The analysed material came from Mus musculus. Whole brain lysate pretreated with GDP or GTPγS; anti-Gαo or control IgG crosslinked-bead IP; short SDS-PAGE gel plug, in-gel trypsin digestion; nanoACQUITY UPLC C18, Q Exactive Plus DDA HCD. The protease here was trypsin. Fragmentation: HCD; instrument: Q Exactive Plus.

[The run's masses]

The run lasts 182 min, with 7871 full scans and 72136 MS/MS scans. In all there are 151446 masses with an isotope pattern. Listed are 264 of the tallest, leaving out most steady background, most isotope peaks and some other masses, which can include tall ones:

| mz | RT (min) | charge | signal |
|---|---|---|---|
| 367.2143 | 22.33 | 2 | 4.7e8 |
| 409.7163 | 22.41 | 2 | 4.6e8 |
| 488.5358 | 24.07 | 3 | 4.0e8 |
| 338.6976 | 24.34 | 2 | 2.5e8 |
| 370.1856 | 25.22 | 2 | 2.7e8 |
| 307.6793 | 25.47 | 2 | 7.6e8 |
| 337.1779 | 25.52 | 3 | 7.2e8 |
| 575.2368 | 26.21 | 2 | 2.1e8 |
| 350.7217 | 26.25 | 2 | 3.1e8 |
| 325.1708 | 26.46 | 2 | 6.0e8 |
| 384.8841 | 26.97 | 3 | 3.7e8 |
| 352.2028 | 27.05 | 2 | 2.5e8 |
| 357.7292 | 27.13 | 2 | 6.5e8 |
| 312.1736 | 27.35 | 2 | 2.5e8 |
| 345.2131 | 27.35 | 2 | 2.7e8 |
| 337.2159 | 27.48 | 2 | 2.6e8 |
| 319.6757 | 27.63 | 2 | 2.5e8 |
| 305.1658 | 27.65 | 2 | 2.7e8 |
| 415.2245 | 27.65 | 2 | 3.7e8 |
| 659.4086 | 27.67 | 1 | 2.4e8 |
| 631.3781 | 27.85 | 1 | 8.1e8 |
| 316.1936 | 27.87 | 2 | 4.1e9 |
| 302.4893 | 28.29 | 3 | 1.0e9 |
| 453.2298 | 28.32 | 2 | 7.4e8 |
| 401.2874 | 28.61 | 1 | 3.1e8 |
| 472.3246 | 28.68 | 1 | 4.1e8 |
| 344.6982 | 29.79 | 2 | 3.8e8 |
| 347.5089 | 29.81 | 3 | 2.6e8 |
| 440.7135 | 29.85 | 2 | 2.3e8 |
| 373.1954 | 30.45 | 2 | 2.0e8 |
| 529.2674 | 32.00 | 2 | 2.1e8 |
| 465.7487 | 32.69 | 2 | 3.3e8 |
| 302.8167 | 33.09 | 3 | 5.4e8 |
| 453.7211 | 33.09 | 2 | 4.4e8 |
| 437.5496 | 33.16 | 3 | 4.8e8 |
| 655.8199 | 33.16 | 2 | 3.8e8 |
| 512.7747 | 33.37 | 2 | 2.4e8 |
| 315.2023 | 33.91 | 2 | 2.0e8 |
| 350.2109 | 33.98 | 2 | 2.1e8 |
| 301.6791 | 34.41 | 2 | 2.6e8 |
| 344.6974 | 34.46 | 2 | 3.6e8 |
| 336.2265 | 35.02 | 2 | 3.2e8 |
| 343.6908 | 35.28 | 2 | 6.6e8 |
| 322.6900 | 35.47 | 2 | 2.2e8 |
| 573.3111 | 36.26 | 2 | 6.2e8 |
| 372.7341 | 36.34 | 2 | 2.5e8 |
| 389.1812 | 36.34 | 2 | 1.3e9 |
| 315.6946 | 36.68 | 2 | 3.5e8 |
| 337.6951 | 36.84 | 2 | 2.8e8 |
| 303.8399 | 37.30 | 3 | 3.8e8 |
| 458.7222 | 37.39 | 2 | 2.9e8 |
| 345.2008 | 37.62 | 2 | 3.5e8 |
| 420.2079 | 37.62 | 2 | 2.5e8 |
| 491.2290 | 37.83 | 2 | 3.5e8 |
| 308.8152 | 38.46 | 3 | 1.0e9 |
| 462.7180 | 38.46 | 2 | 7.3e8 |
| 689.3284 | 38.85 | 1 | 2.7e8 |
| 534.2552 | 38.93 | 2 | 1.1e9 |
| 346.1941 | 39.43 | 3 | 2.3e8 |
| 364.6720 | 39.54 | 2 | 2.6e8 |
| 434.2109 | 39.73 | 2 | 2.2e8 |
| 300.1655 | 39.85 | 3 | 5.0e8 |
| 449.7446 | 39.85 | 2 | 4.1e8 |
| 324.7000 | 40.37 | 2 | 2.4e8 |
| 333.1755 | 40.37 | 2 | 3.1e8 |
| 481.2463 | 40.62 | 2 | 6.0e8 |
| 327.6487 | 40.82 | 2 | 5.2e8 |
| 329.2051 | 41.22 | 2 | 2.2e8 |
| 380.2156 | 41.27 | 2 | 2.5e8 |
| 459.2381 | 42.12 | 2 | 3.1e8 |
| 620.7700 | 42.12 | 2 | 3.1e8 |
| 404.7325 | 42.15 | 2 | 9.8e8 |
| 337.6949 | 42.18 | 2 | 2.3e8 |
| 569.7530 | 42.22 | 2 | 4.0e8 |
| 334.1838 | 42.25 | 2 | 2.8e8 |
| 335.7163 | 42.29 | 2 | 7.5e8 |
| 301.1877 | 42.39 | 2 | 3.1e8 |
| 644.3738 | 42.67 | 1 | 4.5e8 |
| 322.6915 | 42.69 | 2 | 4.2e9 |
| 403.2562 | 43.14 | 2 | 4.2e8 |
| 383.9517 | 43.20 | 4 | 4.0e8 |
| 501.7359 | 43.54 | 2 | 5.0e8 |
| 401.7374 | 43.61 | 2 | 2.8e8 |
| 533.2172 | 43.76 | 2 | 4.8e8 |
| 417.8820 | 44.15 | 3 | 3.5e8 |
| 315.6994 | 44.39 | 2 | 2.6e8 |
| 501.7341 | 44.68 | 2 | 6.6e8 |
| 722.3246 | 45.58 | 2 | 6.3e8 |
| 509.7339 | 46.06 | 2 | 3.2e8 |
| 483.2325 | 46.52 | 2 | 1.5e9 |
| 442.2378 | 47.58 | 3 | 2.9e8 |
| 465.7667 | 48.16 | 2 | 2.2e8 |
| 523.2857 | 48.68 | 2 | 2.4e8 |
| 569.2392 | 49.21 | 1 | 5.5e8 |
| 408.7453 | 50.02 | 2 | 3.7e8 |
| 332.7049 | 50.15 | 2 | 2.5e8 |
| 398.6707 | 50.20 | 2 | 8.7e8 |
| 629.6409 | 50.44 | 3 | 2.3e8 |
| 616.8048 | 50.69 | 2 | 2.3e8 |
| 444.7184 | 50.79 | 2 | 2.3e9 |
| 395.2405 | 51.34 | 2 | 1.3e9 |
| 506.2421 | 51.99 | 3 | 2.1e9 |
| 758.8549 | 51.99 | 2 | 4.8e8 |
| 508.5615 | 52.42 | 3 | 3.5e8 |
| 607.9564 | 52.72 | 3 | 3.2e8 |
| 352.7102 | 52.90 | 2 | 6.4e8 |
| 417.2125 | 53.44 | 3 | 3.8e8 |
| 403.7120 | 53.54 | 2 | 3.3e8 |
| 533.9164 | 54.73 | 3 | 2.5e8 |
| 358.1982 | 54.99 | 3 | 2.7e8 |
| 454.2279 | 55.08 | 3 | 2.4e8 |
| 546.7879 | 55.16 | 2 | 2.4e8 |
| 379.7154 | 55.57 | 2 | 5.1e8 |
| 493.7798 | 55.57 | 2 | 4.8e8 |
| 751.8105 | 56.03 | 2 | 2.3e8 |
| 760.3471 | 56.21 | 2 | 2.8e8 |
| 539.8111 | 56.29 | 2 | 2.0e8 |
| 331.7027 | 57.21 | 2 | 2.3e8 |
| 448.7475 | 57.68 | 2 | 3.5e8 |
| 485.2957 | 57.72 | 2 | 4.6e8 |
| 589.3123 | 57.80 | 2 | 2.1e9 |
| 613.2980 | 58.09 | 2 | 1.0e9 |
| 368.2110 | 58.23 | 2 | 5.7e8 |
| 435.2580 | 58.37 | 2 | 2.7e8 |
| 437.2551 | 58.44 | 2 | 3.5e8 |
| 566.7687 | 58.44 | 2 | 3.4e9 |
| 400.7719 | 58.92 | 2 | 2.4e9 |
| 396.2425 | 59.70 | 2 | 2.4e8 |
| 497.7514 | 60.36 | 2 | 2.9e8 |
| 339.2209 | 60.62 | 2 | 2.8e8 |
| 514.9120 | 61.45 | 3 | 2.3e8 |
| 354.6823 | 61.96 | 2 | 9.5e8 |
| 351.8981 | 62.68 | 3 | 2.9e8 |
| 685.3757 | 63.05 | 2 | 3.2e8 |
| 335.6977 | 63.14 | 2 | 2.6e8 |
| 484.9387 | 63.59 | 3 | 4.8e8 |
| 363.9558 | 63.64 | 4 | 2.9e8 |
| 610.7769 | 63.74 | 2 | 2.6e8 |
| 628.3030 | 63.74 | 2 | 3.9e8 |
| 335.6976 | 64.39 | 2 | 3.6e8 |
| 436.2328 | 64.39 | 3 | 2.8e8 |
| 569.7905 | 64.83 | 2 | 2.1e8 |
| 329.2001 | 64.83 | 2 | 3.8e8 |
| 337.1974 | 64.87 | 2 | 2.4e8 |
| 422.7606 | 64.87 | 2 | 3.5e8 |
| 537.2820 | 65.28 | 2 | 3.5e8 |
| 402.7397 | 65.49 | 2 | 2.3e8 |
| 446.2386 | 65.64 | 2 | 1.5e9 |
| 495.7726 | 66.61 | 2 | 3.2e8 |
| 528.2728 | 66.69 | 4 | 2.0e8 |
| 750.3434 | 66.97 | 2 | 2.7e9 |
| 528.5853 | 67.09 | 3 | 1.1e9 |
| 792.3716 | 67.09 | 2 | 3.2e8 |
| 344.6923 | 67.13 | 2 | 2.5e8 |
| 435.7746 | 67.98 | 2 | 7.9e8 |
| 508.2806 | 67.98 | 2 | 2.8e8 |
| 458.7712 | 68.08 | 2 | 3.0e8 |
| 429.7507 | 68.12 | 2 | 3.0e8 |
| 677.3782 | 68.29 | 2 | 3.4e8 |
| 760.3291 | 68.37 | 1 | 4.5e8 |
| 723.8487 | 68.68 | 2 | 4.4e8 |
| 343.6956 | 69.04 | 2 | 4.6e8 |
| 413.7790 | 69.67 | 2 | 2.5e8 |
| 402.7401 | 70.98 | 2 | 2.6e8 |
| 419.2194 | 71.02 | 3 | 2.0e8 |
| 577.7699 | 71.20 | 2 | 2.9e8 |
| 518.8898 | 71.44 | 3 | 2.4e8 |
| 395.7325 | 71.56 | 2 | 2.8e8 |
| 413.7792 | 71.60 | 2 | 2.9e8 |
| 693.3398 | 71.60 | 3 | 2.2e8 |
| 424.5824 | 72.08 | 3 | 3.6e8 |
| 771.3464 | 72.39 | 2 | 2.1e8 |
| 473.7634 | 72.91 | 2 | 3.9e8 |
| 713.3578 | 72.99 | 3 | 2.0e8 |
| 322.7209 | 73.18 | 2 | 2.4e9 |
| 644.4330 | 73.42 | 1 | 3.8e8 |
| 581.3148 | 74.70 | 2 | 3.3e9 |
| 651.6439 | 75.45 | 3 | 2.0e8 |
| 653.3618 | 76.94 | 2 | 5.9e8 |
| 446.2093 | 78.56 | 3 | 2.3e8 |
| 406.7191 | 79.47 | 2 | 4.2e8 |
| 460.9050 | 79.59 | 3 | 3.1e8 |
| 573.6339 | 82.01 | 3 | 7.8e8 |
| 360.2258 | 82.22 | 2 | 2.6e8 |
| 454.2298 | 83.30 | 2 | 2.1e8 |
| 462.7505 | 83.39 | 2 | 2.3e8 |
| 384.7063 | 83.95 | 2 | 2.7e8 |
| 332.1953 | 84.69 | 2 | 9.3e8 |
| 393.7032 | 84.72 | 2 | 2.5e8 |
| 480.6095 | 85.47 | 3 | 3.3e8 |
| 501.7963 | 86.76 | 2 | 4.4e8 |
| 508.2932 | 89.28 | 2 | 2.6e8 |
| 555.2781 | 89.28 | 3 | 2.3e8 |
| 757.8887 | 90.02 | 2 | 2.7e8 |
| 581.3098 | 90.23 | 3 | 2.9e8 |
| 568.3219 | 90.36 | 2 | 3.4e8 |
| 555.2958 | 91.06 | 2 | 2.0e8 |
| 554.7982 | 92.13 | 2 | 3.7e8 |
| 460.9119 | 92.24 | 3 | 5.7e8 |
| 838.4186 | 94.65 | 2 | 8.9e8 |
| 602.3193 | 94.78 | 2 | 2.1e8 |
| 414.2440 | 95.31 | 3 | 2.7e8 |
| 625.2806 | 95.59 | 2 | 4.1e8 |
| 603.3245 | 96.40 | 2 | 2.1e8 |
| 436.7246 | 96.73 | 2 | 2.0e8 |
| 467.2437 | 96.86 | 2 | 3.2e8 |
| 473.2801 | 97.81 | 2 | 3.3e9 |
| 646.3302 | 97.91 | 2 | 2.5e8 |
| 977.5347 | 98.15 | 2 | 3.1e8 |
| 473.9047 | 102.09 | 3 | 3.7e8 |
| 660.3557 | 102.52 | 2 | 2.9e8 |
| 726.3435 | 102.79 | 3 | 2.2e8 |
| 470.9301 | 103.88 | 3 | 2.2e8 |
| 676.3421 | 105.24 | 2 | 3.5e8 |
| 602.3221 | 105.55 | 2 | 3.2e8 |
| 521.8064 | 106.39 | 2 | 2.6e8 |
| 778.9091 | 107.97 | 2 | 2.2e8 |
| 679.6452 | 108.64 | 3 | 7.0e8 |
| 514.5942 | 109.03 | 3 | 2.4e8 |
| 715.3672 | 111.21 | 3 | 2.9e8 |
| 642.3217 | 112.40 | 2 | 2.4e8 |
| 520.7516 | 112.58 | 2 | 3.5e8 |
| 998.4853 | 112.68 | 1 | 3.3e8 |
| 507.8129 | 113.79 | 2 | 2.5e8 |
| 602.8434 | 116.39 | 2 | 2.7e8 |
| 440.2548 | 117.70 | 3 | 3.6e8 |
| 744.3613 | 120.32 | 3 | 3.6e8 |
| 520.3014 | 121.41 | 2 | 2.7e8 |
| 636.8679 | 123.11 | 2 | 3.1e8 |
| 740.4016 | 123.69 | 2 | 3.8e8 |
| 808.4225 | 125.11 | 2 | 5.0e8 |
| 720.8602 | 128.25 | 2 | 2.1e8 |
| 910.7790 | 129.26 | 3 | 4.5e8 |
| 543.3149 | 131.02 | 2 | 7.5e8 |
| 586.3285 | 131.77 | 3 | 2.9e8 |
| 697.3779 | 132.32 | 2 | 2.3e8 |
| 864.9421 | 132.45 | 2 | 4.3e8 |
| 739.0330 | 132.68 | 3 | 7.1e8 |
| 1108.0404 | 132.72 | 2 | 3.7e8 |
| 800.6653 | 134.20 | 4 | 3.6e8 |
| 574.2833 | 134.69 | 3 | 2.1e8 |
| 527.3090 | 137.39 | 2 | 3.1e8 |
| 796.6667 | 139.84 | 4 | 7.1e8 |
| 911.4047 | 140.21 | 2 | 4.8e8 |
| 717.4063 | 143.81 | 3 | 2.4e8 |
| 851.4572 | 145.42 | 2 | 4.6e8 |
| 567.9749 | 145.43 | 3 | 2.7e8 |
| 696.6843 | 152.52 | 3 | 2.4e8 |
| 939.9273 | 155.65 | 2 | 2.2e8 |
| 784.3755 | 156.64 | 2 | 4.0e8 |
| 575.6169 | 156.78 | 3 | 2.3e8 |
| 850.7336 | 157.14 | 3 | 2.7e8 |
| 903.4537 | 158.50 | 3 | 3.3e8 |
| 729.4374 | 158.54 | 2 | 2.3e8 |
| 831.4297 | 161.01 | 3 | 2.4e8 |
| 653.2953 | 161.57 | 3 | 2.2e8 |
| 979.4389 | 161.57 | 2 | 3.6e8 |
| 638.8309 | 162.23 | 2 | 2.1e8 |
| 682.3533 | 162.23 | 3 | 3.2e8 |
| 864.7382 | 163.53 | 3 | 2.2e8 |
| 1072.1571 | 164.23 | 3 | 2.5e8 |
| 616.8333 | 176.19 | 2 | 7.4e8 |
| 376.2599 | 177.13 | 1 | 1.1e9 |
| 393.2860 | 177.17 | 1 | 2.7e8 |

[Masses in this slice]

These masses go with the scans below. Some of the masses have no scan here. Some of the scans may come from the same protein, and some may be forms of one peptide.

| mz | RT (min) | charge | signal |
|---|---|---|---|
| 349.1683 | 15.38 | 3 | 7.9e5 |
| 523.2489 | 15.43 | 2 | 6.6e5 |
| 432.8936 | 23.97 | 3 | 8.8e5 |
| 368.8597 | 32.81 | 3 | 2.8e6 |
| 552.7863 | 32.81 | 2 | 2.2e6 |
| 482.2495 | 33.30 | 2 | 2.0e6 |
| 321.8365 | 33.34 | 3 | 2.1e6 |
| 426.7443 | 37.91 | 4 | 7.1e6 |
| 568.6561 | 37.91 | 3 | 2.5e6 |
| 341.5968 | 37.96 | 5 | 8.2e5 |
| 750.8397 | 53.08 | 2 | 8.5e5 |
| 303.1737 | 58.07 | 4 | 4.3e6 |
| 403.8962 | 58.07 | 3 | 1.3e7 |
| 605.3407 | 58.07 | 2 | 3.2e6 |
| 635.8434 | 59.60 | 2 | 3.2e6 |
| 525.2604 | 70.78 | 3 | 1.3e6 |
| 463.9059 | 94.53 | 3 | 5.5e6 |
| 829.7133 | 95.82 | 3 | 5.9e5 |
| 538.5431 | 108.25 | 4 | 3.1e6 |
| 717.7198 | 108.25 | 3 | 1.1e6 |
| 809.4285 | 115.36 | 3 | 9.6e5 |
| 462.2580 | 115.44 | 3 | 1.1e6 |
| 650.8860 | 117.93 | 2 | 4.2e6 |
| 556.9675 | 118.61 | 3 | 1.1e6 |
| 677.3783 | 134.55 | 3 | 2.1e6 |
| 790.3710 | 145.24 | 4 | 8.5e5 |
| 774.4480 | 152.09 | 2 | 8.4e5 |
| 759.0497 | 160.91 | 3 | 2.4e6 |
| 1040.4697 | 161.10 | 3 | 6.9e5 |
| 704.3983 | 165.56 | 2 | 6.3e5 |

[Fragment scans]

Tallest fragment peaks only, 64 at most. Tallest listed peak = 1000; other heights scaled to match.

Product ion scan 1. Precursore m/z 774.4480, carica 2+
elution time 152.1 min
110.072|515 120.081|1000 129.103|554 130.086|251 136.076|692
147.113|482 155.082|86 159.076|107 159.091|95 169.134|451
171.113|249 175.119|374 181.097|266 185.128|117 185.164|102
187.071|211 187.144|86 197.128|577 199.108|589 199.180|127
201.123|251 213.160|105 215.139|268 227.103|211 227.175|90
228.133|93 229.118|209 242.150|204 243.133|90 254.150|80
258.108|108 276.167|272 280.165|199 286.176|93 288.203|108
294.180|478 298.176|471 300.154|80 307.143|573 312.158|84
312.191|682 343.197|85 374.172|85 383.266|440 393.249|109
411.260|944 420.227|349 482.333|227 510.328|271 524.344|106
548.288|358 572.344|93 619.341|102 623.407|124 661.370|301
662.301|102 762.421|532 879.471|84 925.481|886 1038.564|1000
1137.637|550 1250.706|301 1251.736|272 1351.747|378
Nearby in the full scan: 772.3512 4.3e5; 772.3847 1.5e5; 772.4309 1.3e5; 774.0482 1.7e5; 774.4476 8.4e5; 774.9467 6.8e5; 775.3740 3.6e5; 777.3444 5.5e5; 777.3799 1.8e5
Rank 1: VPTLVLYTLQIC(cam)K
Match probability: 0.99
From: Protein-tyrosine kinase 2-beta (Ptk2b, Q9QVP9)
Marked peaks:
129.103: y1-H2O+
130.086: y1-NH3+
136.076: immonium Y
147.113: y1+
169.134: a2+
171.113: int PT-CO
181.097: int PT-H2O
185.164: int LV-CO
187.144: int TL-CO
197.128: b2+
199.108: int PT
213.160: int LV
215.139: int TL
242.150: int LQ
280.165: b3-H2O+
294.180: int PTL-H2O
298.176: b3+
307.143: y2+
312.191: int PTL
343.197: int TLQ
383.266: a4+
393.249: b4-H2O+
411.260: b4+
420.227: y3+
482.333: a5+
510.328: b5+
524.344: int PTLVL
548.288: y4+
623.407: b6+
661.370: y5+
762.421: y6+
925.481: y7+
1038.564: y8+
1137.637: y9+
1250.706: y10+

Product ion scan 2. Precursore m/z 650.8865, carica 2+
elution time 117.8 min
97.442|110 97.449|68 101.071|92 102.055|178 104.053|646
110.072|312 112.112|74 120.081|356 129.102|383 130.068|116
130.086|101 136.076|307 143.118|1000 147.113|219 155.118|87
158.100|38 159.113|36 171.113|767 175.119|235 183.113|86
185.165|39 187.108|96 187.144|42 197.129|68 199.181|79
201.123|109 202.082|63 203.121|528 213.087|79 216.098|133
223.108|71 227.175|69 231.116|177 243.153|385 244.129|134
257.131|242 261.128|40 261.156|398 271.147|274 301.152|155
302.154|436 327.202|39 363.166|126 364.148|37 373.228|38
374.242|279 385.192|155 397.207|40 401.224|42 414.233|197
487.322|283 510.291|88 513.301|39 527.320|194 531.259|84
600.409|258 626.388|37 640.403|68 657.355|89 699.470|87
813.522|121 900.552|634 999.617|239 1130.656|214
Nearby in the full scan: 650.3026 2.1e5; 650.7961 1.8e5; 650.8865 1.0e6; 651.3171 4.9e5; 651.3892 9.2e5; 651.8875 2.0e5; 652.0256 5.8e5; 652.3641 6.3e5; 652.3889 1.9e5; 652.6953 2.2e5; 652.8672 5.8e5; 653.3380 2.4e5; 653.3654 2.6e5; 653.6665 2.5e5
Rank 1: AVMVSNVLLINK
Match probability: 0.99
From: Guanine deaminase (Gda, Q9R111)
Marked peaks:
104.053: immonium M
129.102: y1-H2O+
130.086: y1-NH3+
143.118: a2+
147.113: y1+
159.113: int VS-CO
171.113: b2+
187.108: int VS
199.181: int LL-CO
202.082: int SN
203.121: int VM-CO
227.175: int LL
231.116: int VM
244.129: y2-NH3+
261.156: y2+
301.152: int VSN
302.154: b3+
327.202: int NVL
373.228: a4+
374.242: y3+
401.224: b4+
414.233: int SNVL
487.322: y4+
600.409: y5+
699.470: y6+
813.522: y7+
900.552: y8+
999.617: y9+
1130.656: y10+

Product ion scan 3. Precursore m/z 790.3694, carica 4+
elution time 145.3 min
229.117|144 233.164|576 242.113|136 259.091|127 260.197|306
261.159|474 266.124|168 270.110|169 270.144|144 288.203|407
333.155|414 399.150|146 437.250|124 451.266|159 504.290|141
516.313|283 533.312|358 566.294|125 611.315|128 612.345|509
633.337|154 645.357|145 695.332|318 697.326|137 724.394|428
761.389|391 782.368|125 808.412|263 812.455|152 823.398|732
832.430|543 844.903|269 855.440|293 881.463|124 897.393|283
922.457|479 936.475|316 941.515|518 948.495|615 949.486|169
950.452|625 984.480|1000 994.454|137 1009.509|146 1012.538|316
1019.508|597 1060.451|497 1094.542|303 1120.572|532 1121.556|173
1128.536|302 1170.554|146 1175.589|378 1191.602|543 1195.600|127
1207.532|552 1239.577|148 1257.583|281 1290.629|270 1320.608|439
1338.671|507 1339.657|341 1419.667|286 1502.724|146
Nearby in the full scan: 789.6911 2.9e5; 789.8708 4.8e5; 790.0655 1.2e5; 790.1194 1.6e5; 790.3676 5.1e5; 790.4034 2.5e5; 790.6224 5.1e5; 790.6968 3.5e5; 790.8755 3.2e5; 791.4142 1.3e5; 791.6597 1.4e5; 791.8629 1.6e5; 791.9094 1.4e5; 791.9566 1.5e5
Rank 1: TSVSVHLMEWSPDGEYFATAGKDDC(cam)LLK with an M+2 precursor
Match probability: 0.90
From: DmX-like protein 2 (Dmxl2, Q8BPN8)
Marked peaks:
260.197: y2+
270.110: int PDG
270.144: b3-H2O+
399.150: int PDGE
437.250: int SVHL
533.312: y4+
611.315: b6+
724.394: b7+
855.440: b8+
948.495: y8+
950.452: y17++
984.480: b9+
1019.508: y9+
1120.572: y10+
1170.554: b10+
1191.602: y11+
1239.577: b11-H2O+
1257.583: b11+
1338.671: y12+

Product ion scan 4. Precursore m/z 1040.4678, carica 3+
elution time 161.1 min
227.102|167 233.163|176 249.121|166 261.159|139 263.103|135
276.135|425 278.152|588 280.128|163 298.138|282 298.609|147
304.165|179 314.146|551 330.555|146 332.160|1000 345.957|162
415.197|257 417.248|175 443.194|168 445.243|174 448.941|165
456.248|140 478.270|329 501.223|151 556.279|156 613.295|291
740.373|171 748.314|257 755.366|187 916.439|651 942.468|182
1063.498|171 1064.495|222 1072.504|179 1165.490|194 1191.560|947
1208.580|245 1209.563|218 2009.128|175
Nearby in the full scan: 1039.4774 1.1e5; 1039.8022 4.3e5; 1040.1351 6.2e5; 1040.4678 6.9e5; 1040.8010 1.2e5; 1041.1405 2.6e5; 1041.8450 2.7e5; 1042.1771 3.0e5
Rank 1: unassigned

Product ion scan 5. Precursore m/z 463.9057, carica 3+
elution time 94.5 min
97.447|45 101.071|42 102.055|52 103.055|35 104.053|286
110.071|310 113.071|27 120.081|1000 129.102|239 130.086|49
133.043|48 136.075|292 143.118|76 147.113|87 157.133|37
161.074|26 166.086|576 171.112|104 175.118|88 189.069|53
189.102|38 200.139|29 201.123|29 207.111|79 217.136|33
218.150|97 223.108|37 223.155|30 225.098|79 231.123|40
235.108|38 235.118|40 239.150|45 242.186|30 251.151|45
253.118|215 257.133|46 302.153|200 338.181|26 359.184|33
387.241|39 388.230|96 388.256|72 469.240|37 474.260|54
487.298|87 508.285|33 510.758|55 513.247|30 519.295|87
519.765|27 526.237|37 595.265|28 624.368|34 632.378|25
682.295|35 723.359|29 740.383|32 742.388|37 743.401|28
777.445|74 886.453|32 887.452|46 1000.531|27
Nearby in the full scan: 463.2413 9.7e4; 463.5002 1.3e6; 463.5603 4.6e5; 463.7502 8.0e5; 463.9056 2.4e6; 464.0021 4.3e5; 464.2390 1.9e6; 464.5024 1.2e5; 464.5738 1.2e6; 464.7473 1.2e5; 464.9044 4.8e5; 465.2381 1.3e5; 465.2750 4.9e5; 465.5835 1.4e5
Rank 1: LGMLKPHC(cam)TVSF
Match probability: 0.99
From: WD repeat-containing protein 7 (Wdr7, Q920I9)
Marked peaks:
104.053: immonium M
110.071: immonium H
120.081: immonium F
133.043: immonium C(cam)
143.118: a2+
161.074: int GM-CO
166.086: y1+
171.112: b2+
189.069: int GM
201.123: int TV
235.108: y2-H2O+
235.118: int PH
242.186: int LK
253.118: y2+
302.153: b3+
469.240: b8++
510.758: b9-H2O++
519.765: b9++
595.265: int PHC(cam)TV
682.295: int PHC(cam)TVS
777.445: b7+

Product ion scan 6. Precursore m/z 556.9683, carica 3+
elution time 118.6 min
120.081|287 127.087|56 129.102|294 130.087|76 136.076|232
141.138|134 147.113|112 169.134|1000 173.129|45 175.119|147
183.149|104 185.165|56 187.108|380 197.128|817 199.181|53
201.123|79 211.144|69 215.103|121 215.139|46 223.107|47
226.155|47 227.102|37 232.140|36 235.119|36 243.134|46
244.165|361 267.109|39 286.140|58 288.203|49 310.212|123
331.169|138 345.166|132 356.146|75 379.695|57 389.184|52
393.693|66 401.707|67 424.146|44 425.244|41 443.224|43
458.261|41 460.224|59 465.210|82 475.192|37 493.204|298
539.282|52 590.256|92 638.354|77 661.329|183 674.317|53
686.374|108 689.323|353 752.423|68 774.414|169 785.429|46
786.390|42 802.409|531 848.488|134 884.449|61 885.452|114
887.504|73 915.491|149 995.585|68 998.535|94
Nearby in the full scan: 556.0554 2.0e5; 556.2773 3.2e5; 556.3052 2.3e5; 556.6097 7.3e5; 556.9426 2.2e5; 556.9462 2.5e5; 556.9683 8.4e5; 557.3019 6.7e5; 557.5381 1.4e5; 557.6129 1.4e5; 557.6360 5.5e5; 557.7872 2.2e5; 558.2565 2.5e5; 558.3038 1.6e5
Rank 1: DVAMKEPLVDIVDPK
Match probability: 0.99
From: Protein arginine N-methyltransferase 8 (Prmt8, Q6PAK3)
Marked peaks:
129.102: y1-H2O+
130.087: y1-NH3+
147.113: y1+
187.108: a2+
215.103: b2+
226.155: y2-H2O+
244.165: y2+
286.140: b3+
458.261: y4+
674.317: b6+
686.374: y6+
884.449: b8+
995.585: y9+

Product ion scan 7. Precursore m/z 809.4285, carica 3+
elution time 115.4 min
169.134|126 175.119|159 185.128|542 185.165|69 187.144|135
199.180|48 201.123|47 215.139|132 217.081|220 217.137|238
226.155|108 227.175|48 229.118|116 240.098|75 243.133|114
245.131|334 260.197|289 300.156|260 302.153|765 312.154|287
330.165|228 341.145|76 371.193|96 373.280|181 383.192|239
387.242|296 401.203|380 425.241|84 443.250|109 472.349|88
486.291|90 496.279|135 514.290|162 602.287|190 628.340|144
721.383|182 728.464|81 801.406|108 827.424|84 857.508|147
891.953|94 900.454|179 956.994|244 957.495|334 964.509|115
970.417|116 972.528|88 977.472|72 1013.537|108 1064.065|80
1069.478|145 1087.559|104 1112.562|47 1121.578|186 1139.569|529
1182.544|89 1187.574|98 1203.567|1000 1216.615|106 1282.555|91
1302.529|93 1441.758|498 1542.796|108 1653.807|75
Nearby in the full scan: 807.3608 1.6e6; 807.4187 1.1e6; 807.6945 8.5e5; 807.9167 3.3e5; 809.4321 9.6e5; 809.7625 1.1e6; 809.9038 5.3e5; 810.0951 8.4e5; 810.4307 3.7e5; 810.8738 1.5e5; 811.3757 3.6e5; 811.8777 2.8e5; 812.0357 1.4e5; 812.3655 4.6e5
Rank 1: ALDTLLEQTPKEDDEQQVIIK
Match probability: 0.99
From: DmX-like protein 2 (Dmxl2, Q8BPN8)
Marked peaks:
185.128: b2+
187.144: y3++
199.180: int LL-CO
201.123: int LD-CO
215.139: int TL
217.081: int DT
226.155: int PK
227.175: int LL
229.118: int LD
243.133: int LE
260.197: y2+
300.156: b3+
312.154: int LDT-H2O
330.165: int LDT
371.193: int LEQ
373.280: y3+
383.192: b4-H2O+
401.203: b4+
443.250: int LDTL
472.349: y4+
486.291: a5+
496.279: b5-H2O+
514.290: b5+
721.383: y12++
728.464: y6+
827.424: y14-NH3++
857.508: y7+
891.953: y15-NH3++
900.454: y15++
956.994: y16++
957.495: y16++ M+1
972.528: y8+
1013.537: y17++
1064.065: y18++
1087.559: y9+
1112.562: y19-H2O++
1121.578: y19++
1216.615: y10+
1441.758: y12+
1542.796: y13+

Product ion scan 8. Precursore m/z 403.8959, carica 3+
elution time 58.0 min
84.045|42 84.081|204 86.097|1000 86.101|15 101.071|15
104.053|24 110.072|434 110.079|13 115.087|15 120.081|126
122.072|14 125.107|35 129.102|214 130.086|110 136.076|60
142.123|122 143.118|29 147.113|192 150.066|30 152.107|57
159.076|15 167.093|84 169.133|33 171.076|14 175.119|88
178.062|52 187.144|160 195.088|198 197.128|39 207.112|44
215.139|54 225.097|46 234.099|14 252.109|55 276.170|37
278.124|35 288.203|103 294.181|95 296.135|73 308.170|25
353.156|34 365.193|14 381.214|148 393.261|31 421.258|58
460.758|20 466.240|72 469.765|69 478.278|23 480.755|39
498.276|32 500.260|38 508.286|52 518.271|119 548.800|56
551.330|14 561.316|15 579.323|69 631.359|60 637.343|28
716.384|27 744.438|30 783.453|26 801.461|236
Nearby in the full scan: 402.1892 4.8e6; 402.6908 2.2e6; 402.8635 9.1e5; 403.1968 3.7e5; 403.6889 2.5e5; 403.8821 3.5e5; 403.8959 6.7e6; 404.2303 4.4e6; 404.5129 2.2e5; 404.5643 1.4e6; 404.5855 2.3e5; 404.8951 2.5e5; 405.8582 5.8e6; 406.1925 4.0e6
Rank 1: LTGHGLIHSFK
Match probability: 0.99
From: DmX-like protein 2 (Dmxl2, Q8BPN8)
Marked peaks:
84.081: immonium K-NH3
86.097: immonium L/I
110.072: immonium H
120.081: immonium F
129.102: y1-H2O+
130.086: y1-NH3+
147.113: y1+
159.076: int TG
167.093: int GH-CO
187.144: a2+
195.088: int GH
197.128: b2-H2O+
215.139: b2+
225.097: int HS
252.109: int GHG
276.170: y2-H2O+
278.124: int TGH-H2O
294.181: y2+
296.135: int TGH
308.170: int HGL
353.156: int TGHG
365.193: int GHGL
381.214: y3+
421.258: int HGLI
460.758: y8-H2O++
466.240: b5+
469.765: y8++
498.276: y9++
500.260: y4-H2O+
518.271: y4+
548.800: y10++
551.330: a6+
561.316: b6-H2O+
579.323: b6+
631.359: y5+
744.438: y6+
783.453: y7-H2O+
801.461: y7+

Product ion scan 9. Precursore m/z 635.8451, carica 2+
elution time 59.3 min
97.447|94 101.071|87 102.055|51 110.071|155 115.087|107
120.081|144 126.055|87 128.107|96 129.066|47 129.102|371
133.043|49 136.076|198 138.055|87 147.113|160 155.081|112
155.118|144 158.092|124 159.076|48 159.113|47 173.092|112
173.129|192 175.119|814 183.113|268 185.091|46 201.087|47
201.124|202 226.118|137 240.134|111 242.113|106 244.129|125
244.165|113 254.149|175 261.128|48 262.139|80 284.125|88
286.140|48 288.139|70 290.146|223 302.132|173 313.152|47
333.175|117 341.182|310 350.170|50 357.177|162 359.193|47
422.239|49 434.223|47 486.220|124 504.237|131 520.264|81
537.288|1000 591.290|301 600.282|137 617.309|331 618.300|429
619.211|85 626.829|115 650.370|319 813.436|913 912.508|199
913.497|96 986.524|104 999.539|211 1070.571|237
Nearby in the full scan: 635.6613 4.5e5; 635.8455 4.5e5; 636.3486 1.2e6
Rank 1: VTASVYIPAHGR
Match probability: 0.90
From: WD repeat-containing protein 7 (Wdr7, Q920I9)
Marked peaks:
110.071: immonium H
136.076: immonium Y
155.081: int TA-H2O
158.092: y1-NH3+
159.076: int AS
173.092: int TA
173.129: a2+
175.119: y1+
183.113: b2-H2O+
201.124: b2+
244.165: a3+
254.149: b3-H2O+
341.182: b4-H2O+
350.170: int SVY
359.193: b4+
520.264: y5-NH3+
537.288: y5+
650.370: y6+
813.436: y7+
912.508: y8+
999.539: y9+
1070.571: y10+

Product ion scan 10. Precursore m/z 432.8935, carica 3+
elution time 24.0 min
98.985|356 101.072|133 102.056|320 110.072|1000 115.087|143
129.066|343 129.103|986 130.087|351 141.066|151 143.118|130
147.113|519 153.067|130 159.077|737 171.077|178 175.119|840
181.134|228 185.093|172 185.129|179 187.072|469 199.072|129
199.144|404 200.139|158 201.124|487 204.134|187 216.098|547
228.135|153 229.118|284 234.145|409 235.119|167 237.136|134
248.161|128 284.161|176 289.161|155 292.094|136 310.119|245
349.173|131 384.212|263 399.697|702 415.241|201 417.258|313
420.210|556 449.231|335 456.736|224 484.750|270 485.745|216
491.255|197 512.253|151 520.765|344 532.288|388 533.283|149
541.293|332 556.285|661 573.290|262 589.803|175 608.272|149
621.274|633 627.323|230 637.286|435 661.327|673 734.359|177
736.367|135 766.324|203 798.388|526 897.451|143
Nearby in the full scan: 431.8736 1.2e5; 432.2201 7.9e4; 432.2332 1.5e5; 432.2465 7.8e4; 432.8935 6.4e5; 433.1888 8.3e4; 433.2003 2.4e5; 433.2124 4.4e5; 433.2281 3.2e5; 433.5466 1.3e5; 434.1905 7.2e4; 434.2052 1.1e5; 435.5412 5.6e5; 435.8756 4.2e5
Rank 1: TNLAVHEDKNR
Match probability: 0.99
From: Kinesin heavy chain isoform 5C (Kif5c, P28738)
Marked peaks:
102.056: immonium E
110.072: immonium H
175.119: y1+
199.072: b2-NH3+
216.098: b2+
289.161: y2+
399.697: y6++
417.258: y3+
449.231: y7++
484.750: y8++
532.288: y4+
541.293: y9++
589.803: y10-NH3++
661.327: y5+
798.388: y6+
897.451: y7+

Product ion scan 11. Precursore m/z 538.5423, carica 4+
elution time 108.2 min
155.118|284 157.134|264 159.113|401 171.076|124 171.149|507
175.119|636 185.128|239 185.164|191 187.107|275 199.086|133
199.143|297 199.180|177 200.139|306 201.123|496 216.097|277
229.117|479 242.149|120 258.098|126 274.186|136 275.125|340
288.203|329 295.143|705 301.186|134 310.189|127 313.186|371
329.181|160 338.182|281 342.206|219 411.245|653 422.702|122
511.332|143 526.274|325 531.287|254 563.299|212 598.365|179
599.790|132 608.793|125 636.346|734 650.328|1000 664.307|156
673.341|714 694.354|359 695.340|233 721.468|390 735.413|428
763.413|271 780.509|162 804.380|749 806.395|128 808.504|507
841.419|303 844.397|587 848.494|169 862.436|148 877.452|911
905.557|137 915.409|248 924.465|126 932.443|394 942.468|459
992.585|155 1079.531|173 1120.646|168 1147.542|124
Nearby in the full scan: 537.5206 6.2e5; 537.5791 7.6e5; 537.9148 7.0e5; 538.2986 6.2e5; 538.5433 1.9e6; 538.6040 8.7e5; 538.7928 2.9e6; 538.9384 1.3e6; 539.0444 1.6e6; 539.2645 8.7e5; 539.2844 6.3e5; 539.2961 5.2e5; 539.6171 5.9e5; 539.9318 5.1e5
Rank 1: VSGALIRPLPSQQMFDHVR
Match probability: 0.99
From: Protein disulfide-isomerase TMX3 (Tmx3, Q8BXZ1)
Marked peaks:
159.113: a2+
175.119: y1+
187.107: b2+
216.097: int SGA
242.149: int GAL
274.186: y2+
329.181: int SGAL
411.245: y3+
526.274: y4+
673.341: y5+
804.380: y6+
862.436: b16-NH3++
915.409: y7-NH3+
932.443: y7+
1147.542: y9+

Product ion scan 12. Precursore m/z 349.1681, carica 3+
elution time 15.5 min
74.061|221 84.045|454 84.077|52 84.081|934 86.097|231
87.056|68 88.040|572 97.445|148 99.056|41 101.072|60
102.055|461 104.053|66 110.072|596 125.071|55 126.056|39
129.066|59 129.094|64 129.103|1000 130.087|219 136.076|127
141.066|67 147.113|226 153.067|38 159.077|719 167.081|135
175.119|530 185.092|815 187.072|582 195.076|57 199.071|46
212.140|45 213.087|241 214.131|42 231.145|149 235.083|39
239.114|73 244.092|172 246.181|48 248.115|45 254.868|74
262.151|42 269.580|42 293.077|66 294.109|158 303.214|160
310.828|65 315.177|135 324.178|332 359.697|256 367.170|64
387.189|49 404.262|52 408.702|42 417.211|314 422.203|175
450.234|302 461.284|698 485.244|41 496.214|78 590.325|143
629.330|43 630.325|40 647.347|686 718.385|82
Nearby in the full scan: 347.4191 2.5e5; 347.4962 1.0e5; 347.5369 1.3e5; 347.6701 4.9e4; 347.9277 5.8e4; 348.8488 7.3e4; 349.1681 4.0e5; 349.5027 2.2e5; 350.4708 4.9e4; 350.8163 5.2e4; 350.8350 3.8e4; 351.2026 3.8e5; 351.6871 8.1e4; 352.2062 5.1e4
Rank 1: DPDAGEGTKR
Match probability: 0.99
From: DmX-like protein 2 (Dmxl2, Q8BPN8)
Marked peaks:
74.061: immonium T
84.045: immonium E-H2O
84.081: immonium K-NH3
88.040: a1+
102.055: immonium E
175.119: y1+
185.092: a2+
195.076: b2-H2O+
213.087: b2+
231.145: y4++
244.092: int DAG
303.214: y2+
310.828: y9+++
315.177: y6-H2O++
324.178: y6++
359.697: y7++
404.262: y3+
417.211: y8++
461.284: y4+
590.325: y5+
630.325: y6-NH3+
647.347: y6+
718.385: y7+

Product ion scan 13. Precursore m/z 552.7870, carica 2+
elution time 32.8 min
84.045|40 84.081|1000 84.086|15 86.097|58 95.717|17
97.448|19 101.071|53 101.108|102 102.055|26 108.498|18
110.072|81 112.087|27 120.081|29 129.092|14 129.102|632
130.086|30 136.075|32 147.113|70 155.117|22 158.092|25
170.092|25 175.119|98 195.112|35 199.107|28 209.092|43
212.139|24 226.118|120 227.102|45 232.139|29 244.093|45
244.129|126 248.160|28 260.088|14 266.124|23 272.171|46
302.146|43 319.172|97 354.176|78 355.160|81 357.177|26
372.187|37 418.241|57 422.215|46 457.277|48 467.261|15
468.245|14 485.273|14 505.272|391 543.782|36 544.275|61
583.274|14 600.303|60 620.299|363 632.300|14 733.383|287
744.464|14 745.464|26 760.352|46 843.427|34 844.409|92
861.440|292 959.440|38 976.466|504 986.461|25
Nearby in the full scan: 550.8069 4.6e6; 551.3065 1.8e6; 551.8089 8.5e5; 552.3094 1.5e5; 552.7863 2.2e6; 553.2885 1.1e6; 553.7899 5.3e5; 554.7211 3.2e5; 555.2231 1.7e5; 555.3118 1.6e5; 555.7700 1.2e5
Rank 1: KDQLDSVSGR
Match probability: 0.99
From: DmX-like protein 2 (Dmxl2, Q8BPN8)
Marked peaks:
84.045: immonium Q-NH3
84.081: immonium K-NH3
86.097: immonium L/I
101.071: immonium Q
101.108: a1+
112.087: immonium R-NH3
158.092: y1-NH3+
175.119: y1+
226.118: b2-H2O+
227.102: b2-NH3+
232.139: y2+
244.093: int DQ
244.129: b2+
302.146: y3-NH3+
319.172: y3+
354.176: b3-H2O+
355.160: b3-NH3+
357.177: int DQL
372.187: b3+
418.241: y4+
422.215: y8-H2O++
457.277: a4+
467.261: b4-H2O+
468.245: b4-NH3+
485.273: b4+
505.272: y5+
543.782: prec-H2O++
544.275: prec-NH3++
583.274: b5-NH3+
600.303: b5+
620.299: y6+
733.383: y7+
843.427: y8-H2O+
844.409: y8-NH3+
861.440: y8+
959.440: y9-NH3+
976.466: y9+

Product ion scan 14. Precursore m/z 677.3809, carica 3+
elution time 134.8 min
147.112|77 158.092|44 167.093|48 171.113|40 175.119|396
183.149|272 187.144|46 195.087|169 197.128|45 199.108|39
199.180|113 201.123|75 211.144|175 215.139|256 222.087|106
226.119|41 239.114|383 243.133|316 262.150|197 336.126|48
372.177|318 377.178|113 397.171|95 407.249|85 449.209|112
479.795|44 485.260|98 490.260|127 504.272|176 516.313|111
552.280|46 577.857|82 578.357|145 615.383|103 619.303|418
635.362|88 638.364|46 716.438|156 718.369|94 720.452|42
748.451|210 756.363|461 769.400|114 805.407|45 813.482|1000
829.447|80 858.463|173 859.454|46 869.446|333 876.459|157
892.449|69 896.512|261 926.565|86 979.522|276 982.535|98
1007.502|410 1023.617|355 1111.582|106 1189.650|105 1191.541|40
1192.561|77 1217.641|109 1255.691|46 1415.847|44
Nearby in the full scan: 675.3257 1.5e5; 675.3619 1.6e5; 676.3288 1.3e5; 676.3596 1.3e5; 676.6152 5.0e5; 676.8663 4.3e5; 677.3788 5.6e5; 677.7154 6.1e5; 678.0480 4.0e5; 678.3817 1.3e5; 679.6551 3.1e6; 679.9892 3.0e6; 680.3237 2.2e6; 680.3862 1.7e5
Rank 1: THPRPSISMPLPTVLLDR
Match probability: 0.99
From: DmX-like protein 2 (Dmxl2, Q8BPN8)
Marked peaks:
158.092: y1-NH3+
175.119: y1+
239.114: b2+
407.249: y7++
516.313: y4+
615.383: y5+
638.364: int PRPSIS
716.438: y6+
813.482: y7+
858.463: b8-H2O+
876.459: b8+
896.512: y16++
926.565: y8+
1007.502: b9+
1023.617: y9+
1189.650: a11+
1217.641: b11+

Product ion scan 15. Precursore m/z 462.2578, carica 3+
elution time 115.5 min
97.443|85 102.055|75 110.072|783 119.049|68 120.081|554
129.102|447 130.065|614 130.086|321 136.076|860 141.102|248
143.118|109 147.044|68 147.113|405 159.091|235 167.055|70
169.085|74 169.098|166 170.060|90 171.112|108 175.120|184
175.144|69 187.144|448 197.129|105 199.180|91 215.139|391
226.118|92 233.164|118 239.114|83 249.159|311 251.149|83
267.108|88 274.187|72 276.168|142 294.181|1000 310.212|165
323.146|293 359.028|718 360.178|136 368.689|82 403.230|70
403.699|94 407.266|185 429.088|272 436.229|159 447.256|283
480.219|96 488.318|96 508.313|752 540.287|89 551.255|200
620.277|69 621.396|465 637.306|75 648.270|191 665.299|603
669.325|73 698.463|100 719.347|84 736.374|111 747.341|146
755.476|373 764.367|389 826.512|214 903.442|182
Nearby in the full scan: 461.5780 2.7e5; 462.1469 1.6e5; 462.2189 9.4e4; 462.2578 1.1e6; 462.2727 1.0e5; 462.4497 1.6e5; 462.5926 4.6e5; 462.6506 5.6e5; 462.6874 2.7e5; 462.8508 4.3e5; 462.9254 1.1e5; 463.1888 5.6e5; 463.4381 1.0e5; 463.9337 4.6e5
Rank 1: ANHLDNVITIFK
Match probability: 0.99
From: Protein arginine N-methyltransferase 8 (Prmt8, Q6PAK3)
Marked peaks:
110.072: immonium H
120.081: immonium F
129.102: y1-H2O+
130.086: y1-NH3+
147.113: y1+
187.144: int IT-CO
197.129: int IT-H2O
215.139: int IT
251.149: int HL
276.168: y2-H2O+
294.181: y2+
323.146: b3+
407.266: y3+
436.229: b4+
480.219: int NHLD
508.313: y4+
551.255: b5+
621.396: y5+
637.306: a6+
648.270: b6-NH3+
665.299: b6+
736.374: a7+
747.341: b7-NH3+
764.367: b7+

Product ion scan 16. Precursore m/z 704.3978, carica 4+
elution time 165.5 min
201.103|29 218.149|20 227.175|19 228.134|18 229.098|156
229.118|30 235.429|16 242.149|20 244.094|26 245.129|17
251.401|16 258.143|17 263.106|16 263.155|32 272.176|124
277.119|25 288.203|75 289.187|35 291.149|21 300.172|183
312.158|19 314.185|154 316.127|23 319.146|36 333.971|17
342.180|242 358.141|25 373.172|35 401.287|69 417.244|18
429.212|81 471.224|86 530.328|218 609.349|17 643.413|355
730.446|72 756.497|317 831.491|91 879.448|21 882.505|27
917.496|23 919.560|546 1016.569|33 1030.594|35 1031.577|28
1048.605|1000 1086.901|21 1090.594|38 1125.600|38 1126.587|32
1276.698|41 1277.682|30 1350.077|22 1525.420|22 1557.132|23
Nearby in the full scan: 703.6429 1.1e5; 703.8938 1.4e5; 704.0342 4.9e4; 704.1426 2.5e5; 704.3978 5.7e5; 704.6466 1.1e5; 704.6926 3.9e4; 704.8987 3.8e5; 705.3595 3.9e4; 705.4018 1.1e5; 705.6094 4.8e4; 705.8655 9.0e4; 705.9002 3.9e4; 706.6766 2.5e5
Rank 1: VKAEVQNLGGELIVSGLDSATSLIQAAK with an M+3 precursor
Match probability: 0.90
From: Isoform 2 of Catenin alpha-2 (Ctnna2, Q61301-2) (or a close relative)
Marked peaks:
218.149: y2+
289.187: y3+
417.244: y4+
530.328: y5+
609.349: y12++
643.413: y6+
730.446: y7+
831.491: y8+
882.505: b8+
1125.600: b11+

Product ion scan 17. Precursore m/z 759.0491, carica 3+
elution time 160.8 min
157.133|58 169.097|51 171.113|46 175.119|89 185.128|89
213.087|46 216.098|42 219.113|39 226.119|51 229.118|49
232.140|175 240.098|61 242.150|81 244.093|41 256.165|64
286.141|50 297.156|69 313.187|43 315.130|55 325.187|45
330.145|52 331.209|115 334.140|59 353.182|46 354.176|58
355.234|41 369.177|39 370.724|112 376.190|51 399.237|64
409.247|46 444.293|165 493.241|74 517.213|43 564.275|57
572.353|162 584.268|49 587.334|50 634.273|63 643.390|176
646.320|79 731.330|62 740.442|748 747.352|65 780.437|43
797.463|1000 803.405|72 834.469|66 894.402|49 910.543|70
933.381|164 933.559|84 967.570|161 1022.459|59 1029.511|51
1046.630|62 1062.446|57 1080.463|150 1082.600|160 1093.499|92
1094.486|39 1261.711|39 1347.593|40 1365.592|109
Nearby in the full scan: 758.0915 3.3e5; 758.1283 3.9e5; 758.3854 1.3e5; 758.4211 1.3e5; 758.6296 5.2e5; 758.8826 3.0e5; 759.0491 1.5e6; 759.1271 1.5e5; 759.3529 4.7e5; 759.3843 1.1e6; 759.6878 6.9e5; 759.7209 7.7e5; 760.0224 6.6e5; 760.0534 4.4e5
Rank 1: VGPDSQFSDFLDGLGPAQLVGR
Match probability: 0.99
From: Regulating synaptic membrane exocytosis protein 1 (Rims1, Q99NE5)
Marked peaks:
169.097: int PA
171.113: int GL
175.119: y1+
213.087: int PD
216.098: int SQ
226.119: int GPA
229.118: int LD
232.140: y2+
242.150: int QL
286.141: int LDG
297.156: int PAQ
313.187: int AQL
325.187: int GLGP
331.209: y3+
354.176: int GPAQ
369.177: b4+
370.724: y7++
376.190: int DFL
399.237: y8++
444.293: y4+
572.353: y5+
584.268: b6+
643.390: y6+
731.330: b7+
740.442: y7+
780.437: y8-NH3+
797.463: y8+
910.543: y9+
967.570: y10+
1062.446: b10-H2O+
1080.463: b10+
1082.600: y11+
1347.593: b13-H2O+
1365.592: b13+

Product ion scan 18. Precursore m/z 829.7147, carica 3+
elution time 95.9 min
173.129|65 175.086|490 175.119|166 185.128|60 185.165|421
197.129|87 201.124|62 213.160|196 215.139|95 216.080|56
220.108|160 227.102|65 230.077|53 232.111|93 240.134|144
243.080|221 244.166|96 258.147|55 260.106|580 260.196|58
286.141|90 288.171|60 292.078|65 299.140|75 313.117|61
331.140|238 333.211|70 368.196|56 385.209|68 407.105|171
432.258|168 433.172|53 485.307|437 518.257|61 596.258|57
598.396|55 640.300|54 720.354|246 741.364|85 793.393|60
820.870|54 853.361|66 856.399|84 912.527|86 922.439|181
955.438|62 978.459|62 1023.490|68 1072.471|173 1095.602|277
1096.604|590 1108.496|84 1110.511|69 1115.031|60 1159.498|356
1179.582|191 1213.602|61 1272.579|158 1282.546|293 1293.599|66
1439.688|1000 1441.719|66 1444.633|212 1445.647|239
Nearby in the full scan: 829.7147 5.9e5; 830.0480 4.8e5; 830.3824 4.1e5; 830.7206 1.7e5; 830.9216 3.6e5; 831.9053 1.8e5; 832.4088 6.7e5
Rank 1: VC(cam)MDLNDTVPEYKETTEESVK
Match probability: 0.90
From: Guanine deaminase (Gda, Q9R111)
Marked peaks:
232.111: a2+
260.106: b2+
333.211: y3+
407.105: int C(cam)MD
518.257: int PEYK
720.354: y12++
793.393: y7+
922.439: y8+
1213.602: y10+
1439.688: y12+

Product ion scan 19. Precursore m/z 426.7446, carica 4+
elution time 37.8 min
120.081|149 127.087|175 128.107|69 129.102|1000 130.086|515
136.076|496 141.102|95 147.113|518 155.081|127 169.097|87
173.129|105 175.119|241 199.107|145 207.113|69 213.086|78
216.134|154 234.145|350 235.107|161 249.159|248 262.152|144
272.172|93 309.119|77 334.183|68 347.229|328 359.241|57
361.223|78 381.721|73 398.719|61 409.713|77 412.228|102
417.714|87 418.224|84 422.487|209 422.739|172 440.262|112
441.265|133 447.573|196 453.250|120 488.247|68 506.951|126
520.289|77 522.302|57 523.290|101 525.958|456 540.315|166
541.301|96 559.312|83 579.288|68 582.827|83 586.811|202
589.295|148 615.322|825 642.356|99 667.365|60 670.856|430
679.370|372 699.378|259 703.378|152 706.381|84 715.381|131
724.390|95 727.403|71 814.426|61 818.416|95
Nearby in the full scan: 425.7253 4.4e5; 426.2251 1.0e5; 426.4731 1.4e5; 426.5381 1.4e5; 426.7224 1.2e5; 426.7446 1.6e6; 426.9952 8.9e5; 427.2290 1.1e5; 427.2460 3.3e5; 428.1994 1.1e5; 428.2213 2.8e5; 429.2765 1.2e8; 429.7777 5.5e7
Rank 1: KGPTRPPRPGTPDLSK
Match probability: 0.99
From: WD repeat-containing protein 7 (Wdr7, Q920I9)
Marked peaks:
127.087: int GP-CO
129.102: y1-H2O+
130.086: y1-NH3+
147.113: y1+
155.081: int GP
169.097: b2-NH3+
199.107: int PT
213.086: int PD
216.134: y2-H2O+
234.145: y2+
262.152: b5-NH3++
347.229: y3+
412.228: int GPTR
422.487: prec-NH3++++
422.739: prec-NH3++++ M+1
453.250: b13+++
506.951: y14+++
525.958: y15+++
541.301: y5-H2O+
559.312: y5+
582.827: y11++
670.856: b13-NH3++
679.370: b13++
727.403: b14-NH3++
814.426: y8+

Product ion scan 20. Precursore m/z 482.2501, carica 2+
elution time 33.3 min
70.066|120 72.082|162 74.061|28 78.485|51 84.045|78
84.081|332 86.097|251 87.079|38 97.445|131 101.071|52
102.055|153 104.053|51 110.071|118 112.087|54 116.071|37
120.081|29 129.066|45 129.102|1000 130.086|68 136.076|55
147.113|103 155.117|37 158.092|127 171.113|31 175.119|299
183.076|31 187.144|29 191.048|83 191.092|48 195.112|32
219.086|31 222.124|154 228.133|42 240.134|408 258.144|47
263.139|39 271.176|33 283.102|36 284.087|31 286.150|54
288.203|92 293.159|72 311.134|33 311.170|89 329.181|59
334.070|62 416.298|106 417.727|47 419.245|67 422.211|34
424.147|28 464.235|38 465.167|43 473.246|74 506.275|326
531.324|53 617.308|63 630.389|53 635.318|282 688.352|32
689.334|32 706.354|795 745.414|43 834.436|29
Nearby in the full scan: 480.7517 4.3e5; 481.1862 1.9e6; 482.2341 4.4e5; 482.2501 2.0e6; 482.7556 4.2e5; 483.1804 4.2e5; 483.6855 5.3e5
Rank 1: EKAESMLR
Match probability: 0.99
From: a variant or close relative of Regulating synaptic membrane exocytosis protein 1 (Rims1, Q99NE5)
Marked peaks:
84.045: immonium E-H2O
84.081: immonium K-NH3
86.097: immonium L/I
102.055: a1+
104.053: immonium M
112.087: immonium R-NH3
158.092: y1-NH3+
175.119: y1+
240.134: b2-H2O+
258.144: b2+
271.176: y2-NH3+
288.203: y2+
311.170: b3-H2O+
329.181: b3+
417.727: y7++
419.245: y3+
473.246: prec-H2O++
506.275: y4+
617.308: y5-H2O+
635.318: y5+
689.334: y6-NH3+
706.354: y6+

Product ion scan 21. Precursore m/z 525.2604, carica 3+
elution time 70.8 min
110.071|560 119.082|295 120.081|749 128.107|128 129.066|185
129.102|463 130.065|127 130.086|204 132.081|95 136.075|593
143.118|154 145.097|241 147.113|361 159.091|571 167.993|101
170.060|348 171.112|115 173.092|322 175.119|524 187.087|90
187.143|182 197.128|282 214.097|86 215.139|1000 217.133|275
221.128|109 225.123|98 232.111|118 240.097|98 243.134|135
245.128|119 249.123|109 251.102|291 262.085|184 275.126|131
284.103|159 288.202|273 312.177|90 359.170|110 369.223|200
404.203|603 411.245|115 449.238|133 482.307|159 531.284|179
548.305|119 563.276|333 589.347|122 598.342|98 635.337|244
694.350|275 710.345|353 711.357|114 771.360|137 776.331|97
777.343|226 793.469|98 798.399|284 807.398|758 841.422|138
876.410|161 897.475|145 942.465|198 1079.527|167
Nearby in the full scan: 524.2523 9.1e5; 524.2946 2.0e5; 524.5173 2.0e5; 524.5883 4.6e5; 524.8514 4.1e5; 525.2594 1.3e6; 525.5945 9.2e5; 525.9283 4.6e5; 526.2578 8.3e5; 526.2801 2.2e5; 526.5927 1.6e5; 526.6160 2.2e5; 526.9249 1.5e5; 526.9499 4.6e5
Rank 1: WNQTFVYSHVHR
Match probability: 0.99
From: Regulating synaptic membrane exocytosis protein 1 (Rims1, Q99NE5)
Marked peaks:
110.071: immonium H
120.081: immonium F
136.075: immonium Y
159.091: immonium W
175.119: y1+
284.103: b2-NH3+
312.177: y2+
411.245: y3+
449.238: y7++
531.284: y4-NH3+
548.305: y4+
635.337: y5+
694.350: y11++
798.399: y6+
897.475: y7+

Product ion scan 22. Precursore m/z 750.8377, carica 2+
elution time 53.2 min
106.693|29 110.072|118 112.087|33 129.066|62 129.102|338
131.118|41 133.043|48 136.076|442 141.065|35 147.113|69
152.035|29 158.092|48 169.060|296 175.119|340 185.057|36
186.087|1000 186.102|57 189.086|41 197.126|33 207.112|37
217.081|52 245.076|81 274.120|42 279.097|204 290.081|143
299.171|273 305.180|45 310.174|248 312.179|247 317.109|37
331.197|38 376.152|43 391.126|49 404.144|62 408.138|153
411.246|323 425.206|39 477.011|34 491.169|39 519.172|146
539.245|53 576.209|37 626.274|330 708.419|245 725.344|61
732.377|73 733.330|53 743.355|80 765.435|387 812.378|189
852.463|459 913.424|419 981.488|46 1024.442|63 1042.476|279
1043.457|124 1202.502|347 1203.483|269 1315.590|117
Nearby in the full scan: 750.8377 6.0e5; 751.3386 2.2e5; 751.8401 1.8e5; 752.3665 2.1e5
Rank 1: GQLC(cam)ETSVSNDYK
Match probability: 0.99
From: Protein arginine N-methyltransferase 8 (Prmt8, Q6PAK3)
Marked peaks:
129.102: y1-H2O+
133.043: immonium C(cam)
136.076: immonium Y
147.113: y1+
158.092: a2+
169.060: b2-NH3+
186.087: b2+
189.086: int TS
274.120: int LC(cam)
279.097: int DY
290.081: int C(cam)E
299.171: b3+
310.174: y2+
317.109: int SND
391.126: int C(cam)ET
425.206: y3+
539.245: y4+
626.274: y5+
725.344: y6+
812.378: y7+
913.424: y8+
1024.442: y9-H2O+
1042.476: y9+
1202.502: y10+
1315.590: y11+

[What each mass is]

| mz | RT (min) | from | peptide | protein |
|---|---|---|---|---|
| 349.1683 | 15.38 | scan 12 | DPDAGEGTKR | Dmxl2 |
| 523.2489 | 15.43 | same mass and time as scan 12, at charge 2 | DPDAGEGTKR | Dmxl2 |
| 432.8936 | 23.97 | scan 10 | TNLAVHEDKNR | Kif5c |
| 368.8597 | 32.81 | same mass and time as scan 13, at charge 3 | KDQLDSVSGR | Dmxl2 |
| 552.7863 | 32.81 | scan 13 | KDQLDSVSGR | Dmxl2 |
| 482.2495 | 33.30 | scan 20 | EKAESMLR | a variant or close relative of Rims1 |
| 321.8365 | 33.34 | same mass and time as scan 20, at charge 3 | EKAESMLR | a variant or close relative of Rims1 |
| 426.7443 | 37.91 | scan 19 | KGPTRPPRPGTPDLSK | Wdr7 |
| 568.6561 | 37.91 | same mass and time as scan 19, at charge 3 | KGPTRPPRPGTPDLSK | Wdr7 |
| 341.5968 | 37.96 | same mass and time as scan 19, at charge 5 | KGPTRPPRPGTPDLSK | Wdr7 |
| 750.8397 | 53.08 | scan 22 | GQLC(cam)ETSVSNDYK | Prmt8 |
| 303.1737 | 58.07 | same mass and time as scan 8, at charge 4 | LTGHGLIHSFK | Dmxl2 |
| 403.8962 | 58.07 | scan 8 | LTGHGLIHSFK | Dmxl2 |
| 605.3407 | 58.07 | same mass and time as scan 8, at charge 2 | LTGHGLIHSFK | Dmxl2 |
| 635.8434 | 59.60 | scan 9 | VTASVYIPAHGR | Wdr7 |
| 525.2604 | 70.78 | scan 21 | WNQTFVYSHVHR | Rims1 |
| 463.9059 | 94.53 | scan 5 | LGMLKPHC(cam)TVSF | Wdr7 |
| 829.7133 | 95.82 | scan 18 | VC(cam)MDLNDTVPEYKETTEESVK | Gda |
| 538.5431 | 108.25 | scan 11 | VSGALIRPLPSQQMFDHVR | Tmx3 |
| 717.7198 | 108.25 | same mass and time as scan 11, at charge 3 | VSGALIRPLPSQQMFDHVR | Tmx3 |
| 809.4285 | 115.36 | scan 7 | ALDTLLEQTPKEDDEQQVIIK | Dmxl2 |
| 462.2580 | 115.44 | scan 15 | ANHLDNVITIFK | Prmt8 |
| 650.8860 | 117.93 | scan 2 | AVMVSNVLLINK | Gda |
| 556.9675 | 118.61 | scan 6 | DVAMKEPLVDIVDPK | Prmt8 |
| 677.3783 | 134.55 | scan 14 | THPRPSISMPLPTVLLDR | Dmxl2 |
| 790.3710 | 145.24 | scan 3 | TSVSVHLMEWSPDGEYFATAGKDDC(cam)LLK with an M+2 precursor | Dmxl2 |
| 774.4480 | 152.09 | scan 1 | VPTLVLYTLQIC(cam)K | Ptk2b |
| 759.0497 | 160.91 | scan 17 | VGPDSQFSDFLDGLGPAQLVGR | Rims1 |
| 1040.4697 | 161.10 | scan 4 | no label | - |
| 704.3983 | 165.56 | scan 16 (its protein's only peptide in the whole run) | VKAEVQNLGGELIVSGLDSATSLIQAAK with an M+3 precursor | Ctnna2 (or a close relative) (rests on one peptide) |

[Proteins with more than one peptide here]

- Scans 2 and 18: 2 peptides of Guanine deaminase (Gda, Q9R111). These scans cover residues 169-189 and 346-357 of its 454 residues.
- Scans 3, 7, 8, 12, 13 and 14: 6 peptides of DmX-like protein 2 (Dmxl2, Q8BPN8). These scans cover residues 168-195, 476-493, 1383-1392, 1810-1830, 1920-1929 and 2967-2977 of its 3032 residues.
- Scans 5, 9 and 19: 3 peptides of WD repeat-containing protein 7 (Wdr7, Q920I9). These scans cover residues 409-420, 824-835 and 916-931 of its 1489 residues.
- Scans 6, 15 and 22: 3 peptides of Protein arginine N-methyltransferase 8 (Prmt8, Q6PAK3). These scans cover residues 155-166, 252-266 and 380-392 of its 394 residues.
- Scans 17, 20 and 21: 3 peptides of Regulating synaptic membrane exocytosis protein 1 (Rims1, Q99NE5) or of its close relatives.